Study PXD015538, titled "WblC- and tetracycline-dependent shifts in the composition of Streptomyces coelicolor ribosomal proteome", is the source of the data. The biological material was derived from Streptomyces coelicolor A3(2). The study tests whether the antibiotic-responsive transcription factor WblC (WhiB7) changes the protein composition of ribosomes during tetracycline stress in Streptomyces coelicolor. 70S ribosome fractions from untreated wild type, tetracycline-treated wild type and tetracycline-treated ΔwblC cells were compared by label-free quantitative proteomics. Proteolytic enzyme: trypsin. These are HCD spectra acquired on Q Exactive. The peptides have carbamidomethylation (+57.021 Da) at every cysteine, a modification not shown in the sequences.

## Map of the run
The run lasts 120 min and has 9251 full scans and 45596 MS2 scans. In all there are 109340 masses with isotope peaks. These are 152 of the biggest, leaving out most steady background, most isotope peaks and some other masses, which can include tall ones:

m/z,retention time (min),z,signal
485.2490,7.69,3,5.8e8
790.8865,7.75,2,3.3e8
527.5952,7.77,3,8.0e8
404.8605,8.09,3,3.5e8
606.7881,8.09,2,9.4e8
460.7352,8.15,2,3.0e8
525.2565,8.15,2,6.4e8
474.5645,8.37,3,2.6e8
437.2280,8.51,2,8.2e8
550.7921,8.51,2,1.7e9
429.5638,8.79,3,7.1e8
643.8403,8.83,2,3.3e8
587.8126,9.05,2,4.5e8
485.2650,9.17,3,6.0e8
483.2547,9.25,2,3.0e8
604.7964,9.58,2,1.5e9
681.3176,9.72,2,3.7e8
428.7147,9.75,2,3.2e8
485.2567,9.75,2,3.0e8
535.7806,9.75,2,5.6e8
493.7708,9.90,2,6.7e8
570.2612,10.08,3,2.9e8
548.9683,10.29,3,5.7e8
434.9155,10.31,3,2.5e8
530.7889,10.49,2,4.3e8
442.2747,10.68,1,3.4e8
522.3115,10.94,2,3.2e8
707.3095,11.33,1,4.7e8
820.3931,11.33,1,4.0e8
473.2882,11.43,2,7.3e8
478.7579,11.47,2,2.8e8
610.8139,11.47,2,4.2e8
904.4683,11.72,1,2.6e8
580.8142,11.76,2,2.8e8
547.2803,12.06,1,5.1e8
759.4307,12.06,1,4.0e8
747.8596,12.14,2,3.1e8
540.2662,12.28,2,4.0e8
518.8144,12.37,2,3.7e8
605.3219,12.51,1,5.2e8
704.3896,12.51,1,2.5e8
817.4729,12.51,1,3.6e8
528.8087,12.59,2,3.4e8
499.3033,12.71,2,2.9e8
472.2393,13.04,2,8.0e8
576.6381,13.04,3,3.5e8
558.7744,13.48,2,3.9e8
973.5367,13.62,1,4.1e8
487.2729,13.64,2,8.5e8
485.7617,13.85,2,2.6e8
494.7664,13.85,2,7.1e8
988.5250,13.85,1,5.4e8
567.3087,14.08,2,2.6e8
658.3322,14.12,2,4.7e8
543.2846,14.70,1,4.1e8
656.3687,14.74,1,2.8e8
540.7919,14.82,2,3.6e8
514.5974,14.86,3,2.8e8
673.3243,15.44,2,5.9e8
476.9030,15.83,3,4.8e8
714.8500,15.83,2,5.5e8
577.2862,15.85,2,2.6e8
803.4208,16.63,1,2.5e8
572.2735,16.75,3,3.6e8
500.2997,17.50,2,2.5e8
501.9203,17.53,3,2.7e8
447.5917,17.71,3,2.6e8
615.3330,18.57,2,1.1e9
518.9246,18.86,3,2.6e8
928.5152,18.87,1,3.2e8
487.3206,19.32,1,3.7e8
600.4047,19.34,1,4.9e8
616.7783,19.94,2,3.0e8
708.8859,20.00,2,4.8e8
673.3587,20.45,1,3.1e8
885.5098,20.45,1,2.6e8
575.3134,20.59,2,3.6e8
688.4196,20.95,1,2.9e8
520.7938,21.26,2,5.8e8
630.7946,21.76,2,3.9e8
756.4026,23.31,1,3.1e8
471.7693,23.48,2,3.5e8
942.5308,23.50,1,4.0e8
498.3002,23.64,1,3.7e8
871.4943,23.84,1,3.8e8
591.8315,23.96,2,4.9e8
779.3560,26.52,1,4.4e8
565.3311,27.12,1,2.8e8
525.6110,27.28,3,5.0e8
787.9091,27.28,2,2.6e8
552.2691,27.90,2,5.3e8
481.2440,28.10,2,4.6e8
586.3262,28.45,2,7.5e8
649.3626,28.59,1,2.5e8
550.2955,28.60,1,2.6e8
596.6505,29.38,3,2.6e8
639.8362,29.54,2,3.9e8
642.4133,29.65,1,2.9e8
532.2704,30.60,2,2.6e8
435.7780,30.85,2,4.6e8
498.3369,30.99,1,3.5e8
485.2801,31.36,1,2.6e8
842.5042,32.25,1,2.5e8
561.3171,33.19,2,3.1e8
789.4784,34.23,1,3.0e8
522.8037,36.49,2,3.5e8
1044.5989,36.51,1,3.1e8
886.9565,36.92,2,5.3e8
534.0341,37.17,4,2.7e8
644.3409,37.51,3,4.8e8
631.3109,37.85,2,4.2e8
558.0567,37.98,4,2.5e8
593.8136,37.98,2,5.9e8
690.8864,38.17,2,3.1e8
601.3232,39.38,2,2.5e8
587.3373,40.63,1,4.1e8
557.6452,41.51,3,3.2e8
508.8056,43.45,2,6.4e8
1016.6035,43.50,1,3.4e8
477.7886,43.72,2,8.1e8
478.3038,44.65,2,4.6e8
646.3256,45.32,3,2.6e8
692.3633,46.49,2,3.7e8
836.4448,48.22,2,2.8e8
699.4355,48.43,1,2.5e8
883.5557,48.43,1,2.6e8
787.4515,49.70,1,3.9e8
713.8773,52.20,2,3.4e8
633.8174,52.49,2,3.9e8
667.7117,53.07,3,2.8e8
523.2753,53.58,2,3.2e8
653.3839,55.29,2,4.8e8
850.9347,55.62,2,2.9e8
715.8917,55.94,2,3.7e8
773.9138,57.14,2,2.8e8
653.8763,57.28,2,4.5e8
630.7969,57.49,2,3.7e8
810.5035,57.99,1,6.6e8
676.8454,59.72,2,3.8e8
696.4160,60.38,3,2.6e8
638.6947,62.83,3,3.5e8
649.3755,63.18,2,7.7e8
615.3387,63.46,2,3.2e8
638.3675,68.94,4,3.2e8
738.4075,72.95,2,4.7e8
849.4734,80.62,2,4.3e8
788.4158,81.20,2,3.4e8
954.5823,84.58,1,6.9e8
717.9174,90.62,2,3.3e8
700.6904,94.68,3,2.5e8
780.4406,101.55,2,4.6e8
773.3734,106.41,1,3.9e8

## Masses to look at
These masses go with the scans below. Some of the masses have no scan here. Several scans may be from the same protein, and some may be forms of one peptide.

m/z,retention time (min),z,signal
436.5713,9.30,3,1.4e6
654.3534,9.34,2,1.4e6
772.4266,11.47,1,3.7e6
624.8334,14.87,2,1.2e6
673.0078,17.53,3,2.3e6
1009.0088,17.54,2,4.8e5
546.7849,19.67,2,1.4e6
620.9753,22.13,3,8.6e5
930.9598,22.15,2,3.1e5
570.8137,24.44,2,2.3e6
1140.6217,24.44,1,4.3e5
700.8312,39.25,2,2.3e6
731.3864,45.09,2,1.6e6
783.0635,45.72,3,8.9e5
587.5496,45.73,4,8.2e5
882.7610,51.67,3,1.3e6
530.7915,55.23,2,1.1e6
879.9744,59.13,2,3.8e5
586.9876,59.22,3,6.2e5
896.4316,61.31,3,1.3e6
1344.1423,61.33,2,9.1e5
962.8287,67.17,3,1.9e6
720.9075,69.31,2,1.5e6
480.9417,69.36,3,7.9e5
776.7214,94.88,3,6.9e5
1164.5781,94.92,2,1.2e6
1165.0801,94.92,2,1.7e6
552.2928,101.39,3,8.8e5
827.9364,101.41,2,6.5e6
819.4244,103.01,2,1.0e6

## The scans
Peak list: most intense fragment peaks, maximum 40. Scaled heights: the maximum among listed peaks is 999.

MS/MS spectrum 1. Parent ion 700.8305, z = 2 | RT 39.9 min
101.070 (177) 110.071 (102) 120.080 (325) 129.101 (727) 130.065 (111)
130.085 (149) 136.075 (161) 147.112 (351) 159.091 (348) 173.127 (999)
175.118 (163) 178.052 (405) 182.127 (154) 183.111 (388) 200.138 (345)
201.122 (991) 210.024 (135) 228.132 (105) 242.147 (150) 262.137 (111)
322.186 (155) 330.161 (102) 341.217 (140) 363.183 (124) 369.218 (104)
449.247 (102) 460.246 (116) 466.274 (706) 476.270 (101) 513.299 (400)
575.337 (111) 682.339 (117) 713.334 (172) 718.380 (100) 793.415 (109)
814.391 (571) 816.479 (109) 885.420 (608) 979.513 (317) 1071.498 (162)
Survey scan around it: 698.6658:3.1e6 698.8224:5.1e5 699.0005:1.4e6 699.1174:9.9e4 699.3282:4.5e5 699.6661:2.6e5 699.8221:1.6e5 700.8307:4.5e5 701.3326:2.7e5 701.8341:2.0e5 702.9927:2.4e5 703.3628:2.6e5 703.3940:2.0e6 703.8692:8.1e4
Interpreted peaks: y1+ +R = 175.118, y3+ +PP = 369.218, y4+ +P = 466.274, y6+ +SC = 713.334, y7+ +T = 814.391, y8+ +A = 885.420, y9+ +W = 1071.498, b2+ +SL = 201.122, b3+ +E = 330.161, y4-NH3+ = 449.247, b2-H2O+ = 183.111, a2+ = 173.127, Imm-W = 159.091
Peptide call: SLEWATSCPPPR, probability 99%
Source protein: Probable cytochrome c oxidase subunit 1-alpha (ctaD1, Q9X813)

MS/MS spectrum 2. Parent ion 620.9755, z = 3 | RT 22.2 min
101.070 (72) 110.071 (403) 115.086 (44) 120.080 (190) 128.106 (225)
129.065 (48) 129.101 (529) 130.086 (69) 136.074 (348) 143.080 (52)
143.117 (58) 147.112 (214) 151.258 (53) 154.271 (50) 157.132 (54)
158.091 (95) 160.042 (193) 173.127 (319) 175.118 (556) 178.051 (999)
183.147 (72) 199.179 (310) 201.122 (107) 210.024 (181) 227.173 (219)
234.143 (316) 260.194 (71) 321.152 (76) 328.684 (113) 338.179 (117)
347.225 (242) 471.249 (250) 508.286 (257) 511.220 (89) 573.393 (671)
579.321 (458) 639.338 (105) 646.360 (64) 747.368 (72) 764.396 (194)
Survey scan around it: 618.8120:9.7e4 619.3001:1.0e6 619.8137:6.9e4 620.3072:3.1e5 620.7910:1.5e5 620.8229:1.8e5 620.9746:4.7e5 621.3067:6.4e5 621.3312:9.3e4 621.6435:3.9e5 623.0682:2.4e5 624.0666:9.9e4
Interpreted peaks: y1+ +R = 175.118, y2+ +Y = 338.179, y4+ +AV = 508.286, y5+ +A = 579.321, y7+ +GQ = 764.396, b2+ +VT = 201.122, y1-NH3+ = 158.091, y2-NH3+ = 321.152, y7-NH3+ = 747.368, a2+ = 173.127, Imm-Q = 101.070, Imm-H = 110.071, Imm-Y = 136.074
Peptide call: VTSNAHTLTGDGQAAVYR, probability 90%
Source protein: Succinate dehydrogenase flavoprotein subunit (dhsA, Q9KZ90)

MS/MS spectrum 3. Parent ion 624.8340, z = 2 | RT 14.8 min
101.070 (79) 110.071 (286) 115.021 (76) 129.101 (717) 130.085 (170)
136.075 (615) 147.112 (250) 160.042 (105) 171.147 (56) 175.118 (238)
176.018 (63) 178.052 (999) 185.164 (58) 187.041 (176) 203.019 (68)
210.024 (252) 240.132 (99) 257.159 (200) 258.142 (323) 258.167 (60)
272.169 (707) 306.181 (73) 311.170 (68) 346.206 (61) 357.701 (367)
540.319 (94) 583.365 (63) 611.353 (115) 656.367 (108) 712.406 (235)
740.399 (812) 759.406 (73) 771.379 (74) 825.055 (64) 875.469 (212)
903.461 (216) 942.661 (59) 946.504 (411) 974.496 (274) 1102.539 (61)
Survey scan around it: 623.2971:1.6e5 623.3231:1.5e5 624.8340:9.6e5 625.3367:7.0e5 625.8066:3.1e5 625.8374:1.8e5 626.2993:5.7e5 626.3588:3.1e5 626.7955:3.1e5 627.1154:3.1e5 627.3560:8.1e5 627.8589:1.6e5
Interpreted peaks: y1+ +K = 147.112, y3+ +AQ = 346.206, b6+ = 540.319, b7+ +A = 611.353, b7++ = 306.181, b8+ +E = 740.399, b9+ +Y = 903.461, b10+ +A = 974.496, y1-H2O+ = 129.101, y1-NH3+ = 130.085, y2-H2O+ = 257.159, y2-NH3+ = 258.142, a7+ = 583.365, a8+ = 712.406, a9+ = 875.469, a10+ = 946.504, Imm-Q = 101.070, Imm-Y = 136.075
Peptide call: RAGIAAAEYAQK, probability 99%
Source protein: Succinate dehydrogenase flavoprotein subunit (dhsA, Q9KZ90)

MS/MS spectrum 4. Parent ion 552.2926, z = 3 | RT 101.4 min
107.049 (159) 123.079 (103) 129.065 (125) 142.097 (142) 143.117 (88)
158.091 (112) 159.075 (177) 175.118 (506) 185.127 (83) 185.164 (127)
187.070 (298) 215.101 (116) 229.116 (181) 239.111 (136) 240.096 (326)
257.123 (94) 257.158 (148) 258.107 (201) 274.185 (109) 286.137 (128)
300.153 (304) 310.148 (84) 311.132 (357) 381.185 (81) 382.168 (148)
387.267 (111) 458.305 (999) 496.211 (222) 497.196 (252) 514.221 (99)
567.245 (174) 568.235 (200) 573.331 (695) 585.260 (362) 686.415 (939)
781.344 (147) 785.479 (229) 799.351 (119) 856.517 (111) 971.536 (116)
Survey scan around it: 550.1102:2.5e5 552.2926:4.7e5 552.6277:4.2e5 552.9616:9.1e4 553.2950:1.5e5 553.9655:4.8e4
Interpreted peaks: y1+ +R = 175.118, y2+ +V = 274.185, y3+ +L = 387.267, y4+ +A = 458.305, y5+ +D = 573.331, y6+ +L = 686.415, y7+ +V = 785.479, y8+ +A = 856.517, y9+ +D = 971.536, b2+ +QQ = 257.123, b5+ +AAD = 514.221, b6+ +A = 585.260, b8+ +VD = 799.351, y1-NH3+ = 158.091, y2-NH3+ = 257.158, b2-H2O+ = 239.111, b2-NH3+ = 240.096, b3-H2O+ = 310.148, b3-NH3+ = 311.132, b4-H2O+ = 381.185, b4-NH3+ = 382.168, b5-H2O+ = 496.211, b5-NH3+ = 497.196, b6-H2O+ = 567.245, b6-NH3+ = 568.235, b8-H2O+ = 781.344, internal-AD-CO = 159.075, internal-AL = 185.127, internal-AD = 187.070, internal-VD = 215.101, internal-LD = 229.116, internal-AAD = 258.107, internal-DAV = 286.137, internal-LDA = 300.153
Peptide call: QQAADAVDAVLDALVR, probability 99%
Source protein: DNA-binding protein HU 2 (hup2, P0A3H7)

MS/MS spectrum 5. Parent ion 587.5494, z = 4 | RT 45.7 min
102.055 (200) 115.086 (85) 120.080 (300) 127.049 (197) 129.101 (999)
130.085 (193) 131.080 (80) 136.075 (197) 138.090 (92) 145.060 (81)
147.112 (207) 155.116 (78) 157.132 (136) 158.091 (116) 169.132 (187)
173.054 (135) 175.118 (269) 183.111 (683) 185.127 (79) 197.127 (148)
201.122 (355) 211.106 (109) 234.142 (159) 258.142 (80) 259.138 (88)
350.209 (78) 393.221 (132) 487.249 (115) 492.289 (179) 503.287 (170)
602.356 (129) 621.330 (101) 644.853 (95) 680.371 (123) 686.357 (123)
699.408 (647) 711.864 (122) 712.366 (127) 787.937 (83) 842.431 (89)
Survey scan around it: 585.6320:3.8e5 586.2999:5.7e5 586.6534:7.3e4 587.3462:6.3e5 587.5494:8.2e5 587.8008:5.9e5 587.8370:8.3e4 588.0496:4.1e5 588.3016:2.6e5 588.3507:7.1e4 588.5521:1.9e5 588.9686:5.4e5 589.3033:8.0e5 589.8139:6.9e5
Interpreted peaks: y1+ +R = 175.118, y4+ +VQT = 503.287, y5+ +V = 602.356, y6+ +P = 699.408, y6++ = 350.209, y1-NH3+ = 158.091, y2-NH3+ = 259.138, b2-H2O+ = 211.106, a1+ = 102.055, a2+ = 201.122, a3+ = 258.142, Imm-Y = 136.075
Peptide call: EVGDDGAESIRLDYKPVVQTR, probability 60%
Source protein: Succinate dehydrogenase flavoprotein subunit (dhsA, Q9KZ90), if the peptide is right

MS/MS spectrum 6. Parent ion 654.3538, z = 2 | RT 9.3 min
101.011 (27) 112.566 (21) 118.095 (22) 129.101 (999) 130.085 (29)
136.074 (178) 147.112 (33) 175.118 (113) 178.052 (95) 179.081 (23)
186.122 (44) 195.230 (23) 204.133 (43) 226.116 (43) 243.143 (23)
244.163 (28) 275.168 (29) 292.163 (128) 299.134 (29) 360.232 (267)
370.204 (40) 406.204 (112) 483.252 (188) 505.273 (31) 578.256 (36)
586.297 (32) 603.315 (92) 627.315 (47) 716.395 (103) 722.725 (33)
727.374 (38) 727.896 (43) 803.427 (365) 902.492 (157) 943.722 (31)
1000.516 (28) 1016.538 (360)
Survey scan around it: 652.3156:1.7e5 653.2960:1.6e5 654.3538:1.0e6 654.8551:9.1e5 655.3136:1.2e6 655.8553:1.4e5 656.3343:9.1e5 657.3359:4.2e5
Interpreted peaks: y1+ +R = 175.118, y3+ +KG = 360.232, y5+ +QD = 603.315, y6+ +I = 716.395, y7+ +S = 803.427, y8+ +V = 902.492, y9+ +N = 1016.538, b2+ +YK = 292.163, b3+ +N = 406.204, b4+ +V = 505.273, y5-NH3+ = 586.297, internal-KG = 186.122, internal-KN = 243.143, Imm-Y = 136.074
Peptide call: YKNVSIQDKGR, probability 99%
Source protein: Succinate dehydrogenase flavoprotein subunit (dhsA, Q9KZ90)

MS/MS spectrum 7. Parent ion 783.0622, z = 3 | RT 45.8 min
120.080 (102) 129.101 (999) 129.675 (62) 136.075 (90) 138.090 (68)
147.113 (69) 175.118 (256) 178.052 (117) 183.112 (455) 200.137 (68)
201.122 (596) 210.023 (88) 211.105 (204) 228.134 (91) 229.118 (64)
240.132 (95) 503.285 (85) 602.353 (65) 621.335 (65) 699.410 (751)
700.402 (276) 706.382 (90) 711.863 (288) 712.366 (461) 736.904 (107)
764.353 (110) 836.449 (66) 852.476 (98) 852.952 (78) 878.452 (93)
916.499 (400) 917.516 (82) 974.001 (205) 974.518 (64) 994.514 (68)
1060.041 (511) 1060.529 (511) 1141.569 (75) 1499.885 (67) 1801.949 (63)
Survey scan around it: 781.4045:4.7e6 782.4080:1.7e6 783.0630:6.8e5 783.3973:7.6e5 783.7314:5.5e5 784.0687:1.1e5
Interpreted peaks: y1+ +R = 175.118, y4+ +VQT = 503.285, y5+ +V = 602.353, y6+ +P = 699.410, y14++ = 852.476, y16++ +GA = 916.499, y17++ +D = 974.001, y19++ +GD = 1060.041, b2+ +EV = 229.118, b2-H2O+ = 211.105, a2+ = 201.122, internal-VQ-CO = 200.137, internal-VQ = 228.134, Imm-Y = 136.075
Peptide call: EVGDDGAESIRLDYKPVVQTR, probability 90%
Source protein: Succinate dehydrogenase flavoprotein subunit (dhsA, Q9KZ90)

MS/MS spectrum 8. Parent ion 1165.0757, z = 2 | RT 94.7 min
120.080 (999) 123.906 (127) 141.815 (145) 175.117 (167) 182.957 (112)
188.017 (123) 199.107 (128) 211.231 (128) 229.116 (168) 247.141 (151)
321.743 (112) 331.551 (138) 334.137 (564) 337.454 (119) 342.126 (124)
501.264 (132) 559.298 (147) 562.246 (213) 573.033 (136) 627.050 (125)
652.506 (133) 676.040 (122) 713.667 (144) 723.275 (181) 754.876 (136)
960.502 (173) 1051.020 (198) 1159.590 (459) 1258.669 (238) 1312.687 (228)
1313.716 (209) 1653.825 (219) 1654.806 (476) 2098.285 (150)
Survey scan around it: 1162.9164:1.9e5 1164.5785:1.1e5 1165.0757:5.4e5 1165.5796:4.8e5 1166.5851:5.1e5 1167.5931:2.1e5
Interpreted peaks: y1+ +R = 175.117, y14+ = 1653.825, b3+ +ADF = 334.137, b5+ +VE = 562.246, b15+ = 1654.806, internal-VE = 229.116, internal-FV = 247.141, internal-PED = 342.126, Imm-F = 120.080
Peptide call: ADFVELPEDPETLVVEQIER as its M+1 isotope, probability 80%
Source protein: Succinate dehydrogenase flavoprotein subunit (dhsA, Q9KZ90), if the peptide is right

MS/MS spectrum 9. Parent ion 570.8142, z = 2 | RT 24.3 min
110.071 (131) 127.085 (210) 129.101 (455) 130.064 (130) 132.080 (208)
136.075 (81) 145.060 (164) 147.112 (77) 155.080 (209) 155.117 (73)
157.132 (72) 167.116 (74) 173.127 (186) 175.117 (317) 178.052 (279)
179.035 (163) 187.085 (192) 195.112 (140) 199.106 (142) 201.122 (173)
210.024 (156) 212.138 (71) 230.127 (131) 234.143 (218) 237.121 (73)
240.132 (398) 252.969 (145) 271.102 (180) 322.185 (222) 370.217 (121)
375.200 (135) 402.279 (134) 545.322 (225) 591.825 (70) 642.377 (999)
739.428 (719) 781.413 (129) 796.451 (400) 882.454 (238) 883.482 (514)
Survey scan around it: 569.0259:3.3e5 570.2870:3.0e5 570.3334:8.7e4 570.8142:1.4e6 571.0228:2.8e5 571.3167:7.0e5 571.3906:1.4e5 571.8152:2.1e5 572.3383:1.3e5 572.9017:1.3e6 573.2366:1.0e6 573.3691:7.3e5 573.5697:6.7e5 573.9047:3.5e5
Interpreted peaks: y1+ +K = 147.112, y2+ +S = 234.143, y5+ +PTI = 545.322, y6+ +P = 642.377, y7+ +P = 739.428, y7++ = 370.217, y8+ +G = 796.451, y9+ +S = 883.482, b2+ +GS = 145.060, y1-H2O+ = 129.101, b3-H2O+ = 240.132, internal-GP-CO = 127.085, internal-GP = 155.080, internal-PP-CO = 167.116, internal-SL-CO = 173.127, internal-PP = 195.112, internal-PT = 199.106, internal-SL = 201.122
Peptide call: GSLSGPPPTISK, probability 99%
Source protein: DNA-binding protein HU 2 (hup2, P0A3H7)

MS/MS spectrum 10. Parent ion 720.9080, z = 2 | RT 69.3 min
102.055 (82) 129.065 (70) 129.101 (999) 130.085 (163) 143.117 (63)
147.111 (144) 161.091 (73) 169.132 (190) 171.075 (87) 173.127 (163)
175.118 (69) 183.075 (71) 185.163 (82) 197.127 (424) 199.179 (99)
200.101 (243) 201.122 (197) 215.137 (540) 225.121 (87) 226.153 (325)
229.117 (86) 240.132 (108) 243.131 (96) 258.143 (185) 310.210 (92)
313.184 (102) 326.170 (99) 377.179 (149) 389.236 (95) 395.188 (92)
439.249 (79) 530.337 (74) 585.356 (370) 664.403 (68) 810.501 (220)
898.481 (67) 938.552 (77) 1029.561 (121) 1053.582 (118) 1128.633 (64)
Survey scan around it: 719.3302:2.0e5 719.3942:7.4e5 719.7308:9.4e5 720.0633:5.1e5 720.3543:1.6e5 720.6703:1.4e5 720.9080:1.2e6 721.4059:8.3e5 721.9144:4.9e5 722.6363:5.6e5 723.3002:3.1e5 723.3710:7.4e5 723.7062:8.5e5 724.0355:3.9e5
Interpreted peaks: y1+ +R = 175.118, y5+ = 530.337, y10+ = 1029.561, y11+ +V = 1128.633, b2+ +AQ = 200.101, b3+ +L = 313.184, b2-NH3+ = 183.075, Imm-E = 102.055
Peptide call: AQLVEAIADKLGGR, probability 90%
Source protein: DNA-binding protein HU 2 (hup2, P0A3H7)

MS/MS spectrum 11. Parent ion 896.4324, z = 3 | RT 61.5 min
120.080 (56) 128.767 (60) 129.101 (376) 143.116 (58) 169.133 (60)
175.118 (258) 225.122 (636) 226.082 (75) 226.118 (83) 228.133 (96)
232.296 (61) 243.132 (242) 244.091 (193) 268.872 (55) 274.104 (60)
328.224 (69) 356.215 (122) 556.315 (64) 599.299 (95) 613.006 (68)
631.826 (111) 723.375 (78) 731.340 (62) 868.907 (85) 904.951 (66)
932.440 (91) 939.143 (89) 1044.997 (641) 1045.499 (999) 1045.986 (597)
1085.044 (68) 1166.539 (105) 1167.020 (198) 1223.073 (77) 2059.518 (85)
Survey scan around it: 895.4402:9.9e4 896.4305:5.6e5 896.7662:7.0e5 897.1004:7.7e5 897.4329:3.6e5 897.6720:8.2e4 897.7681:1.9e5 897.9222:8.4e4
Interpreted peaks: y1+ +R = 175.118, y10++ = 631.826, y17++ = 932.440, y19++ +PQ = 1044.997, y21++ +NE = 1166.539, y22++ +L = 1223.073, b2+ +(+42.01)-SI = 243.132, b3+ +L = 356.215, b5+ +NE = 599.299, b2-H2O+ = 225.122, a3+ = 328.224, y19++ isotope = 1045.499
Peptide call: (+42.01)-SILNEPQGASAAEDSYENELPVRR, probability 90%
Source protein: Probable cytochrome c oxidase subunit 1-alpha (ctaD1, Q9X813)

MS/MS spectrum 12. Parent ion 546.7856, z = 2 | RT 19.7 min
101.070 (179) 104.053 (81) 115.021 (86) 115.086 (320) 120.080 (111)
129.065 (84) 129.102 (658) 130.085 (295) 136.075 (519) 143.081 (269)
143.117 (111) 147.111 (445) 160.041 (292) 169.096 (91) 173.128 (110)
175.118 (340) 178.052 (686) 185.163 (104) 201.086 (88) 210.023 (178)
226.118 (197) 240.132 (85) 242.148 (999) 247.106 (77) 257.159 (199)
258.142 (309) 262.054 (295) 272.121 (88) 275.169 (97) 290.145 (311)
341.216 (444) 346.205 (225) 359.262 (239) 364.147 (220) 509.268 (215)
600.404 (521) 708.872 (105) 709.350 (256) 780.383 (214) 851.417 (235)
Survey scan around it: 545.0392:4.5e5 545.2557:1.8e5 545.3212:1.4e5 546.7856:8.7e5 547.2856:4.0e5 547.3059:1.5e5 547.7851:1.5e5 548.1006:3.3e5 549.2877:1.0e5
Interpreted peaks: y1+ +K = 147.111, y2+ +Q = 275.169, y3+ +A = 346.205, y4+ +Y = 509.268, y6+ +AE = 709.350, y7+ +A = 780.383, y8+ +A = 851.417, b2+ +AG = 129.065, b3+ +I = 242.148, y1-H2O+ = 129.102, y1-NH3+ = 130.085, y2-H2O+ = 257.159, y2-NH3+ = 258.142, a2+ = 101.070, internal-AAE = 272.121, internal-AEY = 364.147, Imm-Y = 136.075
Peptide call: AGIAAAEYAQK, probability 99%
Source protein: Succinate dehydrogenase flavoprotein subunit (dhsA, Q9KZ90)

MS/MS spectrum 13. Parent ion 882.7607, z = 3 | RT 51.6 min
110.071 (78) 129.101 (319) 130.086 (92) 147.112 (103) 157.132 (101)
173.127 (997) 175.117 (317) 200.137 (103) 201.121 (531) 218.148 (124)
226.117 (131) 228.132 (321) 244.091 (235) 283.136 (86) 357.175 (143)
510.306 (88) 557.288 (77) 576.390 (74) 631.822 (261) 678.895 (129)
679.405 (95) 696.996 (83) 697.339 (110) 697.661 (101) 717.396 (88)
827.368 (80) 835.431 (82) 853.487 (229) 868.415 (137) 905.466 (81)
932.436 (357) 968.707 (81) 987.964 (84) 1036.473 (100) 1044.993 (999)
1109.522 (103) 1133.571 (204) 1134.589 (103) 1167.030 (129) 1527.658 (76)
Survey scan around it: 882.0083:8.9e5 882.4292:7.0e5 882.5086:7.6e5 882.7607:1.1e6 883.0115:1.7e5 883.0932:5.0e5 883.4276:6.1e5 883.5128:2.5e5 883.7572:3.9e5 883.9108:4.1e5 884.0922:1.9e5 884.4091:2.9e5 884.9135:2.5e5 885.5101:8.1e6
Interpreted peaks: y1+ +R = 175.117, y10++ = 631.822, y15++ = 868.415, y17++ +GA = 932.436, y19++ +PQ = 1044.993, y20++ +E = 1109.522, b2+ +SI = 201.121, b5+ +LNE = 557.288, y4-NH3+ = 510.306, y19-NH3++ = 1036.473, a2+ = 173.127, internal-LN-CO = 200.137, internal-PQ = 226.117, internal-LN = 228.132, internal-NE = 244.091, internal-PQG = 283.136, internal-LNE = 357.175
Peptide call: SILNEPQGASAAEDSYENELPVRR as its M+1 isotope, probability 90%
Source protein: Probable cytochrome c oxidase subunit 1-alpha (ctaD1, Q9X813)

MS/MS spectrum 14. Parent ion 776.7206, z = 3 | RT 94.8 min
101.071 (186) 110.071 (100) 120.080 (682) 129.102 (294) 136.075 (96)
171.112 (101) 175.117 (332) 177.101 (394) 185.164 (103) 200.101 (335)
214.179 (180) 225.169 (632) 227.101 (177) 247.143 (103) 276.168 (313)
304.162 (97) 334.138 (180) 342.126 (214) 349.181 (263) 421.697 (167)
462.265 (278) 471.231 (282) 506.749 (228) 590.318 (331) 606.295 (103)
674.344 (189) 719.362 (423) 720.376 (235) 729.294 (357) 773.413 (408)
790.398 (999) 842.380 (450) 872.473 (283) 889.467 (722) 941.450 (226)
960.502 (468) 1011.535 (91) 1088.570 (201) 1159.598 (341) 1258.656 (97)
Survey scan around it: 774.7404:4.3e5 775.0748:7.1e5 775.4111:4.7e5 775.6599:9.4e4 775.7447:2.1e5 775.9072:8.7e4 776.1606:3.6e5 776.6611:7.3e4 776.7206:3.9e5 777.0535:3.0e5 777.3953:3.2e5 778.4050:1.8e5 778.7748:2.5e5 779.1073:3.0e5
Interpreted peaks: y1+ +R = 175.117, y2+ +E = 304.162, y5+ +EQI = 674.344, y6+ +V = 773.413, y7+ +V = 872.473, b3+ +ADF = 334.138, Imm-Q = 101.071, Imm-F = 120.080
Peptide call: ADFVELPEDPETLVVEQIER, probability 90%
Source protein: Succinate dehydrogenase flavoprotein subunit (dhsA, Q9KZ90)

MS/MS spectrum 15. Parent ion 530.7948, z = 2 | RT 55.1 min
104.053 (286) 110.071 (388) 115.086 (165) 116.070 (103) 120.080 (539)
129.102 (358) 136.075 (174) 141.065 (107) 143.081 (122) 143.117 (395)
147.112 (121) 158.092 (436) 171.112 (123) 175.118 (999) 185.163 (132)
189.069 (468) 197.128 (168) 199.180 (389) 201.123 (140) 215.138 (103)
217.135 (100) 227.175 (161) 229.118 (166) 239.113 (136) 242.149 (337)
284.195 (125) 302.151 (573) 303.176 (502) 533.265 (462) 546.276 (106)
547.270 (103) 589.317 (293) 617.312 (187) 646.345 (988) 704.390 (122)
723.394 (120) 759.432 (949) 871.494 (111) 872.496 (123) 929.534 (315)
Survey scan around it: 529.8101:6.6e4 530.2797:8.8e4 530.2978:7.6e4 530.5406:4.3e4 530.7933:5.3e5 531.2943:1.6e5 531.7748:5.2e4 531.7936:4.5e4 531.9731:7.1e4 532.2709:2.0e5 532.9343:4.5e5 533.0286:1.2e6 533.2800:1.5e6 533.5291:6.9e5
Interpreted peaks: y1+ +R = 175.118, y3+ +GA = 303.176, y5+ +TE = 533.265, y6+ +L = 646.345, y7+ +L = 759.432, y9+ +GI = 929.534, b2+ +MG = 189.069, b3+ +I = 302.151, y1-NH3+ = 158.092, internal-GI-CO = 143.117, internal-GI = 171.112, internal-LT-H2O = 197.128, internal-IL-CO = 199.180, internal-LT = 215.138, internal-IL = 227.175, internal-GIL = 284.195, Imm-M = 104.053
Peptide call: MGILLTEGAR, probability 90%
Source protein: Succinate dehydrogenase flavoprotein subunit (dhsA, Q9KZ90)

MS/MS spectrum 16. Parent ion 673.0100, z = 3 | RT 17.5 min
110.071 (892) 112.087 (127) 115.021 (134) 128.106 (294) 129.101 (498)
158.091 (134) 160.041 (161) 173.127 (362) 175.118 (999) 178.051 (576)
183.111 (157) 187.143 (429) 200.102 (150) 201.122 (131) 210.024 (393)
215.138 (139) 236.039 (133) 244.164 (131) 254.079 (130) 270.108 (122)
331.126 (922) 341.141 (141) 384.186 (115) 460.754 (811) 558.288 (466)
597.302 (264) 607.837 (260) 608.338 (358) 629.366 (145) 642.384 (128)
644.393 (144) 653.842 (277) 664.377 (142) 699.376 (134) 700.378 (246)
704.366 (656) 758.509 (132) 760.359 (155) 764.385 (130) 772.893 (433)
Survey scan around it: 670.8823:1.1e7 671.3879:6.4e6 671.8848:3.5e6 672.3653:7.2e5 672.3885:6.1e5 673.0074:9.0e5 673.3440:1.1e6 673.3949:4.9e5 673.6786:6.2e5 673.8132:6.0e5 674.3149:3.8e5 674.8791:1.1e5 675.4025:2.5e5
Compared with scan 2, this peptide measures about 156.10 Da heavier. Shared peaks include that scan's b2+ and y1+. Shifted by that mass: that scan's y4+ to 664.377 (y5+ here).
Interpreted peaks: y1+ +R = 175.118, y5+ = 664.377, y8++ +GQA = 460.754, y11++ +TGD = 597.302, y12++ +L = 653.842, y13++ +T = 704.366, y14++ +H = 772.893, b2+ +VT = 201.122, y1-NH3+ = 158.091, y14-NH3++ = 764.385, b2-H2O+ = 183.111, b4-H2O+ = 384.186, a2+ = 173.127, internal-TL-CO = 187.143, internal-QA = 200.102, internal-TL = 215.138, Imm-H = 110.071, Imm-R-NH3 = 112.087
Peptide call: VTSNAHTLTGDGQAAVYRR, probability 90%
Source protein: Succinate dehydrogenase flavoprotein subunit (dhsA, Q9KZ90)

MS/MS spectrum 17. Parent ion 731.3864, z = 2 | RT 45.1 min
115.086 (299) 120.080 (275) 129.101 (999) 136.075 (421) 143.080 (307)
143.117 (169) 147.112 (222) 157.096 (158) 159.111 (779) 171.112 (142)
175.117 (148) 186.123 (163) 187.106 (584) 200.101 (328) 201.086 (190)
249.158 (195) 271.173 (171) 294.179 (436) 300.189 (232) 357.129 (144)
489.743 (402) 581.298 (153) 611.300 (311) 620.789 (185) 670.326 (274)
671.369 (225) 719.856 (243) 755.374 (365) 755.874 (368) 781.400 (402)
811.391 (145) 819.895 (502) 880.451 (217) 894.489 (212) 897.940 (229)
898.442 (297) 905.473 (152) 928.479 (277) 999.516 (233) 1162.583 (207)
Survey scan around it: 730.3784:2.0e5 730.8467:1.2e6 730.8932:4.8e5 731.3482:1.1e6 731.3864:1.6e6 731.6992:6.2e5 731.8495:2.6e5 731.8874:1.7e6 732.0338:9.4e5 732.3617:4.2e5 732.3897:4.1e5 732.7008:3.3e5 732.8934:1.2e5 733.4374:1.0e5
Interpreted peaks: y1+ +K = 147.112, y2+ +F = 294.179, y9+ = 928.479, y10+ +A = 999.516, y11+ +Y = 1162.583, b2+ +SV = 187.106, b3+ +I = 300.189, y1-H2O+ = 129.101, a2+ = 159.111, Imm-F = 120.080, Imm-Y = 136.075
Peptide call: SVIYASGGTGKFFK, probability 90%
Source protein: Succinate dehydrogenase flavoprotein subunit (dhsA, Q9KZ90)

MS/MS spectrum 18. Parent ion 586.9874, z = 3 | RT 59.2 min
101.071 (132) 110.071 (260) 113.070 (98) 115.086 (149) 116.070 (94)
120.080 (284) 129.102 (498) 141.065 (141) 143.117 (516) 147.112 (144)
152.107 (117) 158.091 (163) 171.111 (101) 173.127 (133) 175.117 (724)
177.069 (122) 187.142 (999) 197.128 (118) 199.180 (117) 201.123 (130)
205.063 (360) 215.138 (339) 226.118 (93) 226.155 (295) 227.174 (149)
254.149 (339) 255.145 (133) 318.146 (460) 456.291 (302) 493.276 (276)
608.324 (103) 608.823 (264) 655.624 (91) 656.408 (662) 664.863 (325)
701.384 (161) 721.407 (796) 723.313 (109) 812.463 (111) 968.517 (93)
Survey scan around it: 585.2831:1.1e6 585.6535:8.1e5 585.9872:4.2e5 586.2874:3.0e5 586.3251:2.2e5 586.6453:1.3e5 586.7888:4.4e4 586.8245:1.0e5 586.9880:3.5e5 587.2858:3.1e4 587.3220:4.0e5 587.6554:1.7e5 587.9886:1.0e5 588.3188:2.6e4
Interpreted peaks: y1+ +R = 175.117, y7+ = 701.384, y10++ +GAR = 493.276, y12++ +TE = 608.324, y13++ +L = 664.863, y14++ +L = 721.407, b2+ +M(+15.99)G = 205.063, b3+ +I = 318.146, y1-NH3+ = 158.091, y10-NH3+ = 968.517, b2-CH4SO+ = 141.065, b3-CH4SO+ = 254.149, a2+ = 177.069
Peptide call: M(+15.99)GILLTEGARGEGGILR, probability 90%
Source protein: Succinate dehydrogenase flavoprotein subunit (dhsA, Q9KZ90)

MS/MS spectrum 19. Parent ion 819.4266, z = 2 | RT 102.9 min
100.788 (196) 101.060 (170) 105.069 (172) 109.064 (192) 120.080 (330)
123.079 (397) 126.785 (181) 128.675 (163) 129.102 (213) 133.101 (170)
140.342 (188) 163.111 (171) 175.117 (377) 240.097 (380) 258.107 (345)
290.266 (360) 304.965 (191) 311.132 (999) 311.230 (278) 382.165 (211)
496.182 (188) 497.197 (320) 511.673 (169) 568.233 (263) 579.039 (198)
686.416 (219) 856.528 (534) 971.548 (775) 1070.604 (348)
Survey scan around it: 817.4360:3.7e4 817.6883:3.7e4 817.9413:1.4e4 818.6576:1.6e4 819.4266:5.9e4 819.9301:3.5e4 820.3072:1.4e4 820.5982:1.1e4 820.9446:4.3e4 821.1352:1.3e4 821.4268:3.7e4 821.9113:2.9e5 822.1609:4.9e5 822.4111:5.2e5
Relative to scan 4, this peptide measures about 17.02 Da lighter. The peaks in common include scan 4's y1+, y6+, y8+ and y9+. Moved by the same mass: scan 4's b5+ to 497.197, b6+ to 568.233.
Interpreted peaks: y1+ +R = 175.117, y6+ = 686.416, y8+ +AV = 856.528, y9+ +D = 971.548, y10+ +V = 1070.604, b2+ +(-17.03)-QQ = 240.097, b3+ +A = 311.132, b4+ +A = 382.165, b5+ +D = 497.197, b6+ +A = 568.233, internal-AAD = 258.107
Peptide call: (-17.03)-QQAADAVDAVLDALVR, probability 99%
Source protein: DNA-binding protein HU 2 (hup2, P0A3H7)

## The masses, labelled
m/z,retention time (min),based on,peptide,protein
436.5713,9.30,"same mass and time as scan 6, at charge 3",YKNVSIQDKGR,dhsA
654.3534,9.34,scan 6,YKNVSIQDKGR,dhsA
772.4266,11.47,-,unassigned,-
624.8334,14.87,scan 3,RAGIAAAEYAQK,dhsA
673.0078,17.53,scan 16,VTSNAHTLTGDGQAAVYRR,dhsA
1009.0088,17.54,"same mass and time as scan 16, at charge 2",VTSNAHTLTGDGQAAVYRR,dhsA
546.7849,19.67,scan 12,AGIAAAEYAQK,dhsA
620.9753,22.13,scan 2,VTSNAHTLTGDGQAAVYR,dhsA
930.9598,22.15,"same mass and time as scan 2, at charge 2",VTSNAHTLTGDGQAAVYR,dhsA
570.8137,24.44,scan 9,GSLSGPPPTISK,hup2
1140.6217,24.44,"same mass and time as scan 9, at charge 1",GSLSGPPPTISK,hup2
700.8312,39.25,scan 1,SLEWATSCPPPR,ctaD1
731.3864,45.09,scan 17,SVIYASGGTGKFFK,dhsA
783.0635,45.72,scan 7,EVGDDGAESIRLDYKPVVQTR,dhsA
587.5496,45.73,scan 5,EVGDDGAESIRLDYKPVVQTR (uncertain),"dhsA, if the peptide is right"
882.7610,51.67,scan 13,SILNEPQGASAAEDSYENELPVRR as its M+1 isotope,ctaD1
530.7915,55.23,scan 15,MGILLTEGAR,dhsA
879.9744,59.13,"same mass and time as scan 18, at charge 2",M(+15.99)GILLTEGARGEGGILR,dhsA
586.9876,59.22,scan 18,M(+15.99)GILLTEGARGEGGILR,dhsA
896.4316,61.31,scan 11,(+42.01)-SILNEPQGASAAEDSYENELPVRR,ctaD1
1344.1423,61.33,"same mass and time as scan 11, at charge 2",(+42.01)-SILNEPQGASAAEDSYENELPVRR,ctaD1
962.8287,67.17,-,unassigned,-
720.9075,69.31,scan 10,AQLVEAIADKLGGR,hup2
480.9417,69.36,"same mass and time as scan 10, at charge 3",AQLVEAIADKLGGR,hup2
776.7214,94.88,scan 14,ADFVELPEDPETLVVEQIER,dhsA
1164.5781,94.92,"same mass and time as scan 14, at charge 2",ADFVELPEDPETLVVEQIER,dhsA
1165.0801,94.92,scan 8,ADFVELPEDPETLVVEQIER as its M+1 isotope (uncertain),"dhsA, if the peptide is right"
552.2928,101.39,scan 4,QQAADAVDAVLDALVR,hup2
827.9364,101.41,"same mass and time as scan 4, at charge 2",QQAADAVDAVLDALVR,hup2
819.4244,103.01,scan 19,(-17.03)-QQAADAVDAVLDALVR,hup2

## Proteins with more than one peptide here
- Scans 1, 11 and 13: 2 peptides of Probable cytochrome c oxidase subunit 1-alpha (ctaD1, Q9X813). These scans cover residues 2-25 and 520-531 of its 578 residues.
- Scans 2, 3, 6, 7, 12, 14, 15, 16, 17 and 18: 10 peptides of Succinate dehydrogenase flavoprotein subunit (dhsA, Q9KZ90). These scans cover residues 197-229, 249-265, 409-440, 488-498 and 556-576 of its 584 residues. Scans 5 and 8 may belong here too.
- Scans 4, 9, 10 and 19: 3 peptides of DNA-binding protein HU 2 (hup2, P0A3H7). These scans cover residues 4-33 and 107-118 of its 218 residues.